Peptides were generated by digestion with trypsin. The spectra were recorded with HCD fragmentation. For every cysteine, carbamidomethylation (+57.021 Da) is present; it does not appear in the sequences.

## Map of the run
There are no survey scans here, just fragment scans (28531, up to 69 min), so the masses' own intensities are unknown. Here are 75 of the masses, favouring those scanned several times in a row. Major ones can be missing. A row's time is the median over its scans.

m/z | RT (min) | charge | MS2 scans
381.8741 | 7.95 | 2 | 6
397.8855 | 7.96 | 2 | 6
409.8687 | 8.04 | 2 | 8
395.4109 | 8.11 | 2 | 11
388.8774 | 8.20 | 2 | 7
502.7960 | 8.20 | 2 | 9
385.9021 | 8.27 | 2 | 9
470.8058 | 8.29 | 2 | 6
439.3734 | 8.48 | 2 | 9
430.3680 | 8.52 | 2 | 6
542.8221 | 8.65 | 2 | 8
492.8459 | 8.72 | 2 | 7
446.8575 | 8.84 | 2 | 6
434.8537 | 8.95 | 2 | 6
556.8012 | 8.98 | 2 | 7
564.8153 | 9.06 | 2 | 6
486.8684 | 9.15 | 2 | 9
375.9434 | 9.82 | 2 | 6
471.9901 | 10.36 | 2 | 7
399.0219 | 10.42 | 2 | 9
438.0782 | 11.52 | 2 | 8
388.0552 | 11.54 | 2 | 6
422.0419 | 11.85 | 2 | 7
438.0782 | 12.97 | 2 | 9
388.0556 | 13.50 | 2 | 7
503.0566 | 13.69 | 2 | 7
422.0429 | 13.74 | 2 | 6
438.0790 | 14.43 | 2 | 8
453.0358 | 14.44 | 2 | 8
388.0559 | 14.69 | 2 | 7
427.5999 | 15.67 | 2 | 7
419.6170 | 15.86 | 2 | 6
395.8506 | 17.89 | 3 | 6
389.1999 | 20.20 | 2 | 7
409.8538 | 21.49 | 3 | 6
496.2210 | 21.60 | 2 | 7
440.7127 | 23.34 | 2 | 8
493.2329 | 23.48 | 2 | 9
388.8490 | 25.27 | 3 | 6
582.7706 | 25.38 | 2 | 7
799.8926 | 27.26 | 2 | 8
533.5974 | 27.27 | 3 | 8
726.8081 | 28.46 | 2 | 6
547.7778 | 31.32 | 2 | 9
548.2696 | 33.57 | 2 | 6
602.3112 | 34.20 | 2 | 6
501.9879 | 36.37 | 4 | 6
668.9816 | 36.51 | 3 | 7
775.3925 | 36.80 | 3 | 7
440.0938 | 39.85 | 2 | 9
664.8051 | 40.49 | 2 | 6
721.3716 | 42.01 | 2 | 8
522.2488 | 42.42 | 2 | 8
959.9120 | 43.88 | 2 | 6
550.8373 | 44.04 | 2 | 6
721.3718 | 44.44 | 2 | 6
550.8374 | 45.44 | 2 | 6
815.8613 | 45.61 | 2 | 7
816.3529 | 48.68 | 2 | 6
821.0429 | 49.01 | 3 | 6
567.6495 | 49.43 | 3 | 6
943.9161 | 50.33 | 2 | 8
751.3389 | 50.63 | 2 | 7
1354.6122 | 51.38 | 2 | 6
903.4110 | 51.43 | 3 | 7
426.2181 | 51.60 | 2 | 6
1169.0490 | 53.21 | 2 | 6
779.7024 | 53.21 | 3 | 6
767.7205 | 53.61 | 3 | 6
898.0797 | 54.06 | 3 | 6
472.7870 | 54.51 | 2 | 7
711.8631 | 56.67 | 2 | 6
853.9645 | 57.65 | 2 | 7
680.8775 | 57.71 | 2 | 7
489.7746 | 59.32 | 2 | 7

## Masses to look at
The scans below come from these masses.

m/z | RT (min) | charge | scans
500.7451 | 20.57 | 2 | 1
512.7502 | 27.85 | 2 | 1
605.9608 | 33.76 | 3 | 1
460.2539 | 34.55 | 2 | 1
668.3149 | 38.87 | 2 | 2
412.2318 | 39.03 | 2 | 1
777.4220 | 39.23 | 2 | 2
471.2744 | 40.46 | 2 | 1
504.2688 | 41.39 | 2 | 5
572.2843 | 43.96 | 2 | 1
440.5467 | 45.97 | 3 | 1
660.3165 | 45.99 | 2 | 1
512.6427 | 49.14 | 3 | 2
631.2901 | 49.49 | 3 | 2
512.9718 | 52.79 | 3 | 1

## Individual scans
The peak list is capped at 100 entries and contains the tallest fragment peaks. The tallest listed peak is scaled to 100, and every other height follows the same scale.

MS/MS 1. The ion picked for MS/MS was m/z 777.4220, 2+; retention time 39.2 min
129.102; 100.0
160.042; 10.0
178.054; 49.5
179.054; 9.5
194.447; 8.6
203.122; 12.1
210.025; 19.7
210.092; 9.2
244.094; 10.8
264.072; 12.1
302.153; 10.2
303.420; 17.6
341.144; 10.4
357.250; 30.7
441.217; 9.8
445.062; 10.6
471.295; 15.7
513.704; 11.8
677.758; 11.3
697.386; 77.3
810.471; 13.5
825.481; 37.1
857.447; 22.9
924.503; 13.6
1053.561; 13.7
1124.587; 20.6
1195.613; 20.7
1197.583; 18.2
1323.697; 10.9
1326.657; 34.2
Candidate peptides:
  KVMAAENIPENPLK | high, 99%
Identified fragments: 357.250 (y3), 471.295 (y4), 697.386 (y6), 810.471 (y7), 924.503 (y8), 1053.561 (y9), 1124.587 (y10), 1195.613 (y11), 1326.657 (y12), 857.447 (b8), 1197.583 (b11), 129.102 (y1-H2O), 244.094 (internal EN), 302.153 (internal VMA), 341.144 (internal PEN)

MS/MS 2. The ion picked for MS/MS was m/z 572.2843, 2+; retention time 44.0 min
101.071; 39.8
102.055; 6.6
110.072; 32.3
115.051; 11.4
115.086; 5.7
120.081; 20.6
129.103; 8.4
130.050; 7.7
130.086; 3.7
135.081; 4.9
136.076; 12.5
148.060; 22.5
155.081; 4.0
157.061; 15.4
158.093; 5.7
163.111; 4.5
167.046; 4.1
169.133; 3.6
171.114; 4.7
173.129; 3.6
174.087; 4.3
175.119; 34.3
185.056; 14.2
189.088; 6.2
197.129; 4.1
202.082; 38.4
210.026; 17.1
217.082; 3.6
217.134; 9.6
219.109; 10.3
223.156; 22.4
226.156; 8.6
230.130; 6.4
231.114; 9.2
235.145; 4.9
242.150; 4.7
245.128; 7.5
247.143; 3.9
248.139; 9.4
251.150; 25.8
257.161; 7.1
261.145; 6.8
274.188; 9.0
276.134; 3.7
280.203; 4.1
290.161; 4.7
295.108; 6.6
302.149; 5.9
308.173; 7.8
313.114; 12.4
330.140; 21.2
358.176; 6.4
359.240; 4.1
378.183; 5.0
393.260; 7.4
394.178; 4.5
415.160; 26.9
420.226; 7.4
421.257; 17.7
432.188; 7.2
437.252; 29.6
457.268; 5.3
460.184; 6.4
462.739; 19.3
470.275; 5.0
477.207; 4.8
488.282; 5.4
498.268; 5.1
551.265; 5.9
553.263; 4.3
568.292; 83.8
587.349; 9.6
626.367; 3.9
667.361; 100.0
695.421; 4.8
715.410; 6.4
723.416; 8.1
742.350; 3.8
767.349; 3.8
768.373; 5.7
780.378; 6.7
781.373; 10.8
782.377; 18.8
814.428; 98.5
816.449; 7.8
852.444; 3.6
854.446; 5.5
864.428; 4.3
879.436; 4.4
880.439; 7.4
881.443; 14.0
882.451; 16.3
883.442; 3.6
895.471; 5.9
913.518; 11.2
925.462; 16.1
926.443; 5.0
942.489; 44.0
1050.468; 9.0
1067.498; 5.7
Candidate peptides:
  SNQFVMYVR | high, 99%
Identified fragments: 175.119 (y1), 274.188 (y2), 437.252 (y3), 568.292 (y4), 667.361 (y5), 814.428 (y6), 942.489 (y7), 202.082 (b2), 330.140 (b3), 477.207 (b4), 158.093 (y1-NH3), 257.161 (y2-NH3), 420.226 (y3-NH3), 551.265 (y4-NH3), 276.134 (y4-NH3++), 925.462 (y7-NH3), 185.056 (b2-NH3), 313.114 (b3-NH3), 460.184 (b4-NH3), 174.087 (a2), 302.149 (a3), 231.114 (internal VM), 247.143 (internal FV), 378.183 (internal FVM), 394.178 (internal VMY), 101.071 (imm Q), 120.081 (imm F), 136.076 (imm Y)

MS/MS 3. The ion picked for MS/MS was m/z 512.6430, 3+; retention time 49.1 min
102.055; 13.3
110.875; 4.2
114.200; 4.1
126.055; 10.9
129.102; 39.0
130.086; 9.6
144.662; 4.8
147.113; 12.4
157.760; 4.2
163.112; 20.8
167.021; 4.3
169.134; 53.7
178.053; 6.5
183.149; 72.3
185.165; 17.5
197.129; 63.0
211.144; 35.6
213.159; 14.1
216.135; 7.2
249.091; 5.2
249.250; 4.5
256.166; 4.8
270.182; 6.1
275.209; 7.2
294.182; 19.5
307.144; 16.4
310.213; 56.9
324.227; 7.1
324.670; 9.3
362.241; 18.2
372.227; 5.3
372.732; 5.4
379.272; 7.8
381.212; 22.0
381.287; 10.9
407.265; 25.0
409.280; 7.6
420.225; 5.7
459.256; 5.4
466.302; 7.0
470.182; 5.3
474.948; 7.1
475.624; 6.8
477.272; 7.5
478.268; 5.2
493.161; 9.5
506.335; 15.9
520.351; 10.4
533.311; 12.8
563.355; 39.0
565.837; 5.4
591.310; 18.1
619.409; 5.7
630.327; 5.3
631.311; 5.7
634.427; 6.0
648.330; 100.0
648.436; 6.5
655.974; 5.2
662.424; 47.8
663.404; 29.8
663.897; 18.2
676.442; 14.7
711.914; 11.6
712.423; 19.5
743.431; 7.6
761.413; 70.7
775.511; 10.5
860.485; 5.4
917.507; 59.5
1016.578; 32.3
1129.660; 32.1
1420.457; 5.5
Candidate peptides:
  LPPVLVGVLGNDSKK | high, 99%
Identified fragments: 147.113 (y1), 275.209 (y2), 362.241 (y3), 477.272 (y4), 591.310 (y5), 648.330 (y6), 324.670 (y6++), 761.413 (y7), 381.212 (y7++), 860.485 (y8), 917.507 (y9), 459.256 (y9++), 1016.578 (y10), 1129.660 (y11), 663.404 (y13++), 711.914 (y14++), 474.948 (y14+++), 211.144 (b2), 407.265 (b4), 520.351 (b5), 676.442 (b7), 775.511 (b8), 129.102 (y1-H2O), 130.086 (y1-NH3), 630.327 (y6-H2O), 631.311 (y6-NH3), 183.149 (a2), 379.272 (a4), 169.134 (internal PV-CO), 185.165 (internal VL-CO), 197.129 (internal PV), 213.159 (internal VL), 216.135 (internal SK), 256.166 (internal VGV), 270.182 (internal LVG), 294.182 (internal PPV), 310.213 (internal PVL), 409.280 (internal PVLV), 466.302 (internal PVLVG), 506.335 (internal PPVLV), 563.355 (internal PPVLVG)

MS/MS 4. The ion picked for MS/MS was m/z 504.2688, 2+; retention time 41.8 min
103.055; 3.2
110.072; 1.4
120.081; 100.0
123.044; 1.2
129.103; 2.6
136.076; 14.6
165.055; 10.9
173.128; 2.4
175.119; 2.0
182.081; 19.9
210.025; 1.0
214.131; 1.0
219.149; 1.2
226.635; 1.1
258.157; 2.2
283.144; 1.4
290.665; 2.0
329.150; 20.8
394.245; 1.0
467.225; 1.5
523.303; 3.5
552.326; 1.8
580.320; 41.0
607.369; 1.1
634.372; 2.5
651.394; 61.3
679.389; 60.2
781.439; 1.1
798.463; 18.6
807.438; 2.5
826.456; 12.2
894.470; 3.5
Candidate peptides:
  RTPPAGVFY | high, 99%
Identified fragments: 182.081 (y1), 329.150 (y2), 258.157 (b2), 226.635 (b4++), 523.303 (b5), 580.320 (b6), 290.665 (b6++), 679.389 (b7), 826.456 (b8), 552.326 (a6), 651.394 (a7), 798.463 (a8), 120.081 (imm F), 136.076 (imm Y)

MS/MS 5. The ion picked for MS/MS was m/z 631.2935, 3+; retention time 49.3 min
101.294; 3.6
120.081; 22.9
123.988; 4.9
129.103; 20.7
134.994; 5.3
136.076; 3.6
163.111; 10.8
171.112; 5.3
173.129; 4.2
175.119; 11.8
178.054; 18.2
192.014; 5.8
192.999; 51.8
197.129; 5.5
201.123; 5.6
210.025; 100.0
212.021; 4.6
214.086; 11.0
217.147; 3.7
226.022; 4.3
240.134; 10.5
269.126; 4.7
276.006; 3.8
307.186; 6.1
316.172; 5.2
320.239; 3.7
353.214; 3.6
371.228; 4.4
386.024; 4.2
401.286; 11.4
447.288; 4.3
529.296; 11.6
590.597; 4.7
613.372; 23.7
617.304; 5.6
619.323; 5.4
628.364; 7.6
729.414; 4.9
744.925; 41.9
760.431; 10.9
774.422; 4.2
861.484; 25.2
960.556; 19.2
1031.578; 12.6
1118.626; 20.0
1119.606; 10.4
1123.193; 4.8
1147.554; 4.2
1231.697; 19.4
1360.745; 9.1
Candidate peptides: not identified

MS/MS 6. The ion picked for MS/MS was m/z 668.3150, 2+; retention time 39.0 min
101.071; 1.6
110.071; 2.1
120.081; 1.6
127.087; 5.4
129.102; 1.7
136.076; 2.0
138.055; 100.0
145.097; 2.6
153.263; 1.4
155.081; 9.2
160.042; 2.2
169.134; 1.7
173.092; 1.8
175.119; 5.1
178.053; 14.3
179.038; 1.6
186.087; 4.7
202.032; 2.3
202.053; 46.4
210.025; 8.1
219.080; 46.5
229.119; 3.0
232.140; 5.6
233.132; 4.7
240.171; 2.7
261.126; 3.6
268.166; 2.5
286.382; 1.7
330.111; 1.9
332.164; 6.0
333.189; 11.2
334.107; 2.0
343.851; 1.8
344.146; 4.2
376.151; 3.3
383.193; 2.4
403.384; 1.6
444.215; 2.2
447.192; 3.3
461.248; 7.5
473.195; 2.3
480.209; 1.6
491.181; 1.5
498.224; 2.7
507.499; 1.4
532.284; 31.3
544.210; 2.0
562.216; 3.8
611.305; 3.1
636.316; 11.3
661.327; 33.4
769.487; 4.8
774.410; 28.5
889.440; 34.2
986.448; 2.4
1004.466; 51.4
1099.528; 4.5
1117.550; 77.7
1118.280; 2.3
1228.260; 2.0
Candidate peptides:
  AM[Oxidation]LDDLEAQTGR | high, 99%
Identified fragments: 175.119 (y1), 232.140 (y2), 333.189 (y3), 461.248 (y4), 532.284 (y5), 661.327 (y6), 774.410 (y7), 889.440 (y8), 1004.466 (y9), 1117.550 (y10), 219.080 (b2), 332.164 (b3), 447.192 (b4), 562.216 (b5), 986.448 (y9-H2O), 155.081 (b2-CH4SO), 268.166 (b3-CH4SO), 383.193 (b4-CH4SO), 498.224 (b5-CH4SO), 544.210 (b5-H2O), 611.305 (b6-CH4SO), 636.316 (prec-CH4SO++), 229.119 (internal LD), 233.132 (internal M[Oxidation]L-CO), 261.126 (internal M[Oxidation]L), 344.146 (internal LDD), 376.151 (internal M[Oxidation]LD), 491.181 (internal M[Oxidation]LDD), 101.071 (imm Q)

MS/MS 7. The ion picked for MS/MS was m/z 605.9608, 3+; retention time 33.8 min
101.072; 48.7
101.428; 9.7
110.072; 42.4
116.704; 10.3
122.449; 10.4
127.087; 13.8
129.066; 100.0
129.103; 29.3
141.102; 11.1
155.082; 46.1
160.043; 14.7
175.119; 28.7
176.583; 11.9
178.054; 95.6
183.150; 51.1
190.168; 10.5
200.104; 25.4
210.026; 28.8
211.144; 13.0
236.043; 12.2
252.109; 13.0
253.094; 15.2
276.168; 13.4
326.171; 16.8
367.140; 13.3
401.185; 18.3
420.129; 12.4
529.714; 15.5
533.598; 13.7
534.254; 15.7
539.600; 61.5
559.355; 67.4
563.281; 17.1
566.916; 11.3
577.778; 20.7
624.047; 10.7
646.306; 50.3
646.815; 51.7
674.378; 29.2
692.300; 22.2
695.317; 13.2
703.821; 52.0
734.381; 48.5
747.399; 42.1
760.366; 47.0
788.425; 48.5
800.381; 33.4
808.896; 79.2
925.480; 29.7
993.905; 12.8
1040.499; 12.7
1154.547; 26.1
Candidate peptides:
  GAAPLDHNDHNDGLLTR | high, 99%
Identified fragments: 175.119 (y1), 276.168 (y2), 559.355 (y5), 674.378 (y6), 788.425 (y7), 925.480 (y8), 1040.499 (y9), 1154.547 (y10), 577.778 (y10++), 646.306 (y11++), 703.821 (y12++), 760.366 (y13++), 808.896 (y14++), 539.600 (y14+++), 129.066 (b2), 200.104 (b3), 695.317 (y12-NH3++), 800.381 (y14-NH3++), 101.072 (a2), 183.150 (internal PL-CO), 211.144 (internal PL), 252.109 (internal HN), 253.094 (internal DH), 326.171 (internal PLD), 692.300 (internal PLDHND), 110.072 (imm H)

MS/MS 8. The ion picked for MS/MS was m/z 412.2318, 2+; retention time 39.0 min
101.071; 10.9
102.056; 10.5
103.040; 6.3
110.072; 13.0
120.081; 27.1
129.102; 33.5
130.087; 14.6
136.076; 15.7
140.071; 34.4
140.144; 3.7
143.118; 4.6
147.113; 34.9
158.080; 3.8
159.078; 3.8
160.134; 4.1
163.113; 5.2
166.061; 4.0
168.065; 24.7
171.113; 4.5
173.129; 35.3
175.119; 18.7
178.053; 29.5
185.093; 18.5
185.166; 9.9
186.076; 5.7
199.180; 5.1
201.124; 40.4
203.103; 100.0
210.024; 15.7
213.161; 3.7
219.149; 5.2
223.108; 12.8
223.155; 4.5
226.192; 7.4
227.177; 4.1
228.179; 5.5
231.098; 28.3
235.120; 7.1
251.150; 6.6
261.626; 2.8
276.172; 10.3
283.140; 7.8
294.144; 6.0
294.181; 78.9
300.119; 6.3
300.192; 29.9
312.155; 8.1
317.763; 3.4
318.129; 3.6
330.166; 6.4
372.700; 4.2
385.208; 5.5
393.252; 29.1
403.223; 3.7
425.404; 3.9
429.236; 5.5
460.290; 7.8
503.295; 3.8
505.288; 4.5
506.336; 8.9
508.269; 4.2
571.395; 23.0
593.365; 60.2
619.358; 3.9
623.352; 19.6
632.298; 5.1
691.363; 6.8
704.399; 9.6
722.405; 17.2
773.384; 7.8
Candidate peptides:
  TESLVFK | high, 99%
Identified fragments: 147.113 (y1), 294.181 (y2), 393.252 (y3), 506.336 (y4), 593.365 (y5), 722.405 (y6), 231.098 (b2), 318.129 (b3), 129.102 (y1-H2O), 130.087 (y1-NH3), 276.172 (y2-H2O), 704.399 (y6-H2O), 300.119 (b3-H2O), 203.103 (a2), 403.223 (prec-H2O++), 173.129 (internal SL-CO), 185.166 (internal LV-CO), 201.124 (internal SL), 213.161 (internal LV), 300.192 (internal SLV), 312.155 (internal ESL-H2O), 330.166 (internal ESL), 429.236 (internal ESLV), 102.056 (imm E), 120.081 (imm F)

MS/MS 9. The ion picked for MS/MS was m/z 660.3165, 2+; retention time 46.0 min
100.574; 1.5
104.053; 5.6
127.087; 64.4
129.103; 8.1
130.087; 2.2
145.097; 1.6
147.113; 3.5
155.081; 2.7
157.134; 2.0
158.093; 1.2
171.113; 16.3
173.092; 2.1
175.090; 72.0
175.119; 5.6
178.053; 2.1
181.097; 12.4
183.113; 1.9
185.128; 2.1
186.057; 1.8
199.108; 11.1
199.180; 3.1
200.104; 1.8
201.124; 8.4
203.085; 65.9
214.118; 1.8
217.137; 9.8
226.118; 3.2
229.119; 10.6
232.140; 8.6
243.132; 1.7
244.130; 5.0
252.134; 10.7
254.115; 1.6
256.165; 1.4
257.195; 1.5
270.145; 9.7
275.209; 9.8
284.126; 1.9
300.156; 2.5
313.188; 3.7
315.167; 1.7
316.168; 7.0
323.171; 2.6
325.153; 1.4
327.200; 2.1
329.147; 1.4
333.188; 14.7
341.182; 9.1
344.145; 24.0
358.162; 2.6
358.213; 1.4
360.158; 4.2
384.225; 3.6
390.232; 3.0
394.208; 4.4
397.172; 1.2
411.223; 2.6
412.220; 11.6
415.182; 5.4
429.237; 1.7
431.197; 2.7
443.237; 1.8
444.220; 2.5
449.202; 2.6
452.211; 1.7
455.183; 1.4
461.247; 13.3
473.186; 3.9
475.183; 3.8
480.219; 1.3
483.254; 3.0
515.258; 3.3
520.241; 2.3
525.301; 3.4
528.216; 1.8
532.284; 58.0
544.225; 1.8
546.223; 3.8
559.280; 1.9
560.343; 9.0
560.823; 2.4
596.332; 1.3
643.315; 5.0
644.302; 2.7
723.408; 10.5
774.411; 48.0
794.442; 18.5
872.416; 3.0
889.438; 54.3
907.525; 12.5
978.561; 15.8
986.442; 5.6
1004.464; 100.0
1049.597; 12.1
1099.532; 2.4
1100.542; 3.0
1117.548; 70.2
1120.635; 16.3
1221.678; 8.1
Relative to scan 6, the neutral mass is about 16.00 Da lighter. The peaks in common include that scan's y2, y3, y4, y5, y7, y8, y9 and y10. Moved by the same mass: scan 6's b2 to 203.085, b3 to 316.168, b4 to 431.197, b5 to 546.223.
Candidate peptides:
  AMLDDLEAQTGR | high, 99%
Identified fragments: 175.119 (y1), 232.140 (y2), 333.188 (y3), 461.247 (y4), 532.284 (y5), 774.411 (y7), 889.438 (y8), 1004.464 (y9), 1117.548 (y10), 559.280 (y10++), 203.085 (b2), 316.168 (b3), 431.197 (b4), 546.223 (b5), 158.093 (y1-NH3), 443.237 (y4-H2O), 444.220 (y4-NH3), 515.258 (y5-NH3), 643.315 (y6-H2O), 644.302 (y6-NH3), 872.416 (y8-NH3), 1099.532 (y10-H2O), 528.216 (b5-H2O), 175.090 (a2), 200.104 (internal AQ), 201.124 (internal LD-CO), 229.119 (internal LD), 243.132 (internal LE), 329.147 (internal EAQ), 344.145 (internal LDD), 358.162 (internal DLE), 360.158 (internal MLD), 473.186 (internal DDLE), 475.183 (internal MLDD), 104.053 (imm M), 1100.542 (y10-H2O iso1)

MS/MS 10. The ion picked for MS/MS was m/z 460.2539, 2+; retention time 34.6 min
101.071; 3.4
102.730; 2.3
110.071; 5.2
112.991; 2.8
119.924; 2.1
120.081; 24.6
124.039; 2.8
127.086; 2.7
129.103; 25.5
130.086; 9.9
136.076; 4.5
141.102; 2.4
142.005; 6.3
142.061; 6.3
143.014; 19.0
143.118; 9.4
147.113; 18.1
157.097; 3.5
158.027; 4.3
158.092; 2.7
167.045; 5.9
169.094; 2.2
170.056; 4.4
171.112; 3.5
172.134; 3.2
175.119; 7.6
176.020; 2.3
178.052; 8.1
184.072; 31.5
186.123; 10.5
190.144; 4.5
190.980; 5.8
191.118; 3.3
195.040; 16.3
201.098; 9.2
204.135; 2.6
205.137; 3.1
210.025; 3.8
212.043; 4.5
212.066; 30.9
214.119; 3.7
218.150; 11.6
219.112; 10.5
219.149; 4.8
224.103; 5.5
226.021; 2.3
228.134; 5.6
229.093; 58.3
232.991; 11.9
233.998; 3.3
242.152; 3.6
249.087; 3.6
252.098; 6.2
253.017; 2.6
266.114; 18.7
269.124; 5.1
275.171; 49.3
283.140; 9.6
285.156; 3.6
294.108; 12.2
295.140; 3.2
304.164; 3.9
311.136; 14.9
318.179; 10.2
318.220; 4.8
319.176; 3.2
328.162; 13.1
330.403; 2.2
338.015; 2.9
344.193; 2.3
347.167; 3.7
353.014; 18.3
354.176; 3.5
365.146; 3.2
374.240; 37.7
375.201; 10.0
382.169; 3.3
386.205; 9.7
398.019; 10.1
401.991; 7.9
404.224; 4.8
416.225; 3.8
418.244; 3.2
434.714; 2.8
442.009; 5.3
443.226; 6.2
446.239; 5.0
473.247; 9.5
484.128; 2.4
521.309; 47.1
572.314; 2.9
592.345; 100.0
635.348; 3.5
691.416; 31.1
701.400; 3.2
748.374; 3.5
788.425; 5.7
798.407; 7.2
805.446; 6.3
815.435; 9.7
Candidate peptides:
  NNVAFVGAK | high, 99%
Identified fragments: 147.113 (y1), 218.150 (y2), 275.171 (y3), 374.240 (y4), 521.309 (y5), 592.345 (y6), 691.416 (y7), 229.093 (b2), 328.162 (b3), 129.103 (y1-H2O), 130.086 (y1-NH3), 788.425 (y8-NH3), 212.066 (b2-NH3), 311.136 (b3-NH3), 382.169 (b4-NH3), 201.098 (a2), 143.118 (internal VA-CO), 157.097 (internal VG), 171.112 (internal VA), 186.123 (internal NV-CO), 191.118 (internal AF-CO), 214.119 (internal NV), 219.112 (internal AF), 228.134 (internal VGA), 285.156 (internal NVA), 304.164 (internal FVG), 318.179 (internal VAF), 375.201 (internal AFVG), 120.081 (imm F)

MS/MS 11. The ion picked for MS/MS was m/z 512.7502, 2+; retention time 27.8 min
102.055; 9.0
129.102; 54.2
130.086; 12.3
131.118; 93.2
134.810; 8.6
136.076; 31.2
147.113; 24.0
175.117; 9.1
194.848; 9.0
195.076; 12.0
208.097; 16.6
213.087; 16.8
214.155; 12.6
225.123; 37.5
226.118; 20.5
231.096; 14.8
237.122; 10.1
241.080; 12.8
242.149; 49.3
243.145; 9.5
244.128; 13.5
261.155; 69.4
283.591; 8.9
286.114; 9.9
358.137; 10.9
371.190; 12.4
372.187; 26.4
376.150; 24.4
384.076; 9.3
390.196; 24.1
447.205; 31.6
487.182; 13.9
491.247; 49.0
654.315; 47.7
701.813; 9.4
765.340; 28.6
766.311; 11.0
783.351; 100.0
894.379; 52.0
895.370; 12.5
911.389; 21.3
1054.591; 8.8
Candidate peptides:
  LQEYTENK | high, 99%
Identified fragments: 147.113 (y1), 261.155 (y2), 390.196 (y3), 491.247 (y4), 654.315 (y5), 783.351 (y6), 242.149 (b2), 371.190 (b3), 129.102 (y1-H2O), 130.086 (y1-NH3), 243.145 (y2-H2O), 244.128 (y2-NH3), 372.187 (y3-H2O), 237.122 (y4-H2O++), 765.340 (y6-H2O), 894.379 (y7-NH3), 447.205 (y7-H2O++), 225.123 (b2-NH3), 214.155 (a2), 213.087 (internal TE-H2O), 231.096 (internal TE), 102.055 (imm E), 136.076 (imm Y)

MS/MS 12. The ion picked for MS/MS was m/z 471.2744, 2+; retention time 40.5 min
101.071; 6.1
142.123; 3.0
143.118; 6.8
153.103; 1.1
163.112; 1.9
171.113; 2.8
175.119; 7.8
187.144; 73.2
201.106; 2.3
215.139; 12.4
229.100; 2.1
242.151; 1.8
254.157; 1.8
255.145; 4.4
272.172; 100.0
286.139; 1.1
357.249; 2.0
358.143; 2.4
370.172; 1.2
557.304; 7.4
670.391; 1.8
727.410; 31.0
Candidate peptides:
  TIGIAVDPR | high, 99%
Identified fragments: 175.119 (y1), 272.172 (y2), 557.304 (y5), 670.391 (y6), 727.410 (y7), 215.139 (b2), 255.145 (y2-NH3), 370.172 (y3-NH3), 187.144 (a2), 143.118 (internal IG-CO), 171.113 (internal IG), 242.151 (internal GIA), 286.139 (internal AVD)

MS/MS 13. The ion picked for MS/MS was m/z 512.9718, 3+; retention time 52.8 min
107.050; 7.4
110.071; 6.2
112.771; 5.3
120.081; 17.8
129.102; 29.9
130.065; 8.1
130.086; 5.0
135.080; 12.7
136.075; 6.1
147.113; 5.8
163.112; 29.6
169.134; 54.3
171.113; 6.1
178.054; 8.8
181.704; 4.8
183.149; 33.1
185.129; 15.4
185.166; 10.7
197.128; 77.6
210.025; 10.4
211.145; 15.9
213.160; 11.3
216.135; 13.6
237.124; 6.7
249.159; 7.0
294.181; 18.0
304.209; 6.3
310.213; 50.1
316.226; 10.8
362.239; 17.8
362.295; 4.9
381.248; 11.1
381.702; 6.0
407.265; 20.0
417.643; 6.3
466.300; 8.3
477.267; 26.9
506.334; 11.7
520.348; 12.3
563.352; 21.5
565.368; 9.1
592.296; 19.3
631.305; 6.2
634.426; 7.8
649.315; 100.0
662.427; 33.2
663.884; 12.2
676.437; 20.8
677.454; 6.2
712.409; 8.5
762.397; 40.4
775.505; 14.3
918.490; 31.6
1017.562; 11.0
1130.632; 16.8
Relative to scan 3, the neutral mass is about 0.99 Da heavier. The peaks in common include that scan's b2, b4, b5, b7, b8, y1, y3 and y4. Shifted by that mass, divided by the ion's charge: scan 3's y5 to 592.296, y6 to 649.315, y7 to 762.397, y7++ to 381.702, y9 to 918.490.
Candidate peptides:
  LPPVLVGVLGN[Deamidated]DSKK | high, 99%
Identified fragments: 147.113 (y1), 362.239 (y3), 477.267 (y4), 592.296 (y5), 649.315 (y6), 762.397 (y7), 381.702 (y7++), 918.490 (y9), 1017.562 (y10), 1130.632 (y11), 663.884 (y13++), 712.409 (y14++), 211.145 (b2), 407.265 (b4), 520.348 (b5), 676.437 (b7), 775.505 (b8), 129.102 (y1-H2O), 130.086 (y1-NH3), 631.305 (y6-H2O), 183.149 (a2), 169.134 (internal PV-CO), 171.113 (internal LG), 185.166 (internal VL-CO), 197.128 (internal PV), 213.160 (internal VL), 216.135 (internal SK), 294.181 (internal PPV), 310.213 (internal PVL), 466.300 (internal PVLVG), 506.334 (internal PPVLV), 563.352 (internal PPVLVG), 565.368 (internal PVLVGV)

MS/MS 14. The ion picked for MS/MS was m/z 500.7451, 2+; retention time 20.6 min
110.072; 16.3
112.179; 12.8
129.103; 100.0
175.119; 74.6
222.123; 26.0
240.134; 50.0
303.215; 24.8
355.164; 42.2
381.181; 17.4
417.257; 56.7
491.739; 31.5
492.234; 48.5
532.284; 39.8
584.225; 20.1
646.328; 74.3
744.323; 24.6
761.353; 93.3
Candidate peptides:
  [Gln->pyro-Glu]-QKDNDNKR | high, 99%
Identified fragments: 175.119 (y1), 303.215 (y2), 417.257 (y3), 532.284 (y4), 646.328 (y5), 761.353 (y6), 381.181 (y6++), 240.134 (b2), 355.164 (b3), 744.323 (y6-NH3), 222.123 (b2-H2O), 491.739 (prec-H2O++), 492.234 (prec-NH3++)

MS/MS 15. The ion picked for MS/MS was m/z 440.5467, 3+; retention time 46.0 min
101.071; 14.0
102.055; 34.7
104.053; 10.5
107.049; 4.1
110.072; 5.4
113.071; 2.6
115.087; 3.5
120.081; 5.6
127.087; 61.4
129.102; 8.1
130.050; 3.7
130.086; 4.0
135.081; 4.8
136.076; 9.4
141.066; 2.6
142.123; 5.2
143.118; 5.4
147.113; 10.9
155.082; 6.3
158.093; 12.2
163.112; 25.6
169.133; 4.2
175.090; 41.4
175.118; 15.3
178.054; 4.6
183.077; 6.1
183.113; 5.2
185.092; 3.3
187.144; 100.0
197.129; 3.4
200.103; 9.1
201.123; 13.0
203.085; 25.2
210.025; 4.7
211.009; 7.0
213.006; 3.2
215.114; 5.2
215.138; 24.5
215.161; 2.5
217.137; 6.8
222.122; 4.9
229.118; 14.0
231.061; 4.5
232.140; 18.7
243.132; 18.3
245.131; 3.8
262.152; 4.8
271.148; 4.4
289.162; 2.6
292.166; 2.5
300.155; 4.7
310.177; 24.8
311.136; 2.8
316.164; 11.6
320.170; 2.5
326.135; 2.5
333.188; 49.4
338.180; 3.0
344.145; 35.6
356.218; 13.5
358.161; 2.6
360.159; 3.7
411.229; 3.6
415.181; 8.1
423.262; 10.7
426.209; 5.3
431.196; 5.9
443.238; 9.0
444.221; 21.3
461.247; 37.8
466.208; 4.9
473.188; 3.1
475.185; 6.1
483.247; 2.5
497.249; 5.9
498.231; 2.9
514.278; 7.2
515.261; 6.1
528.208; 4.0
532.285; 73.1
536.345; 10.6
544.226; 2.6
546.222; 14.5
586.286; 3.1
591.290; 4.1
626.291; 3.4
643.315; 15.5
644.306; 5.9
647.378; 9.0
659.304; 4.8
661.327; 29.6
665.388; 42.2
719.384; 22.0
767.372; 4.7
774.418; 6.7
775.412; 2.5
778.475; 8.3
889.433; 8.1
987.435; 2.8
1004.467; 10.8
The same neutral mass as scan 9, in a different charge state and at about the same time. The peaks in common include scan 9's y1, y2, y3, y4, y5, y7, y8 and y9.
Candidate peptides:
  AMLDDLEAQTGR | high, 99%
Identified fragments: 175.118 (y1), 232.140 (y2), 333.188 (y3), 461.247 (y4), 532.285 (y5), 661.327 (y6), 774.418 (y7), 889.433 (y8), 1004.467 (y9), 203.085 (b2), 431.196 (b4), 546.222 (b5), 659.304 (b6), 987.435 (b9), 158.093 (y1-NH3), 215.114 (y2-NH3), 443.238 (y4-H2O), 444.221 (y4-NH3), 222.122 (y4-H2O++), 514.278 (y5-H2O), 515.261 (y5-NH3), 643.315 (y6-H2O), 644.306 (y6-NH3), 528.208 (b5-H2O), 175.090 (a2), 344.145 (internal LDD), 358.161 (internal DLE), 360.159 (internal MLD), 473.188 (internal DDLE), 475.185 (internal MLDD), 101.071 (imm Q), 102.055 (imm E), 104.053 (imm M)
Probably co-isolated: TLELLYK (2+, m/z 440.26): 147.113 (y1), 215.138 (b2), 310.177 (y2), 423.262 (y3), 536.345 (y4), 665.388 (y5), 778.475 (y6)

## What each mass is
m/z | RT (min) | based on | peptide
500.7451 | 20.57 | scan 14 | [Gln->pyro-Glu]-QKDNDNKR
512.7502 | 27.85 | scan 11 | LQEYTENK
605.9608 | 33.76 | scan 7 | GAAPLDHNDHNDGLLTR
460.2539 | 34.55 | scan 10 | NNVAFVGAK
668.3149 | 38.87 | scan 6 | AM[Oxidation]LDDLEAQTGR
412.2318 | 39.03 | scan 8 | TESLVFK
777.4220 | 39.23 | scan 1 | KVMAAENIPENPLK
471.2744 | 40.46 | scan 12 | TIGIAVDPR
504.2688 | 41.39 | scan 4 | RTPPAGVFY
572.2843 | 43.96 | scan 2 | SNQFVMYVR
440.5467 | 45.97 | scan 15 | AMLDDLEAQTGR
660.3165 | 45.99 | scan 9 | AMLDDLEAQTGR
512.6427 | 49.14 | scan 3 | LPPVLVGVLGNDSKK
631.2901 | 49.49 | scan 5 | not assigned
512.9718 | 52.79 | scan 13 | LPPVLVGVLGN[Deamidated]DSKK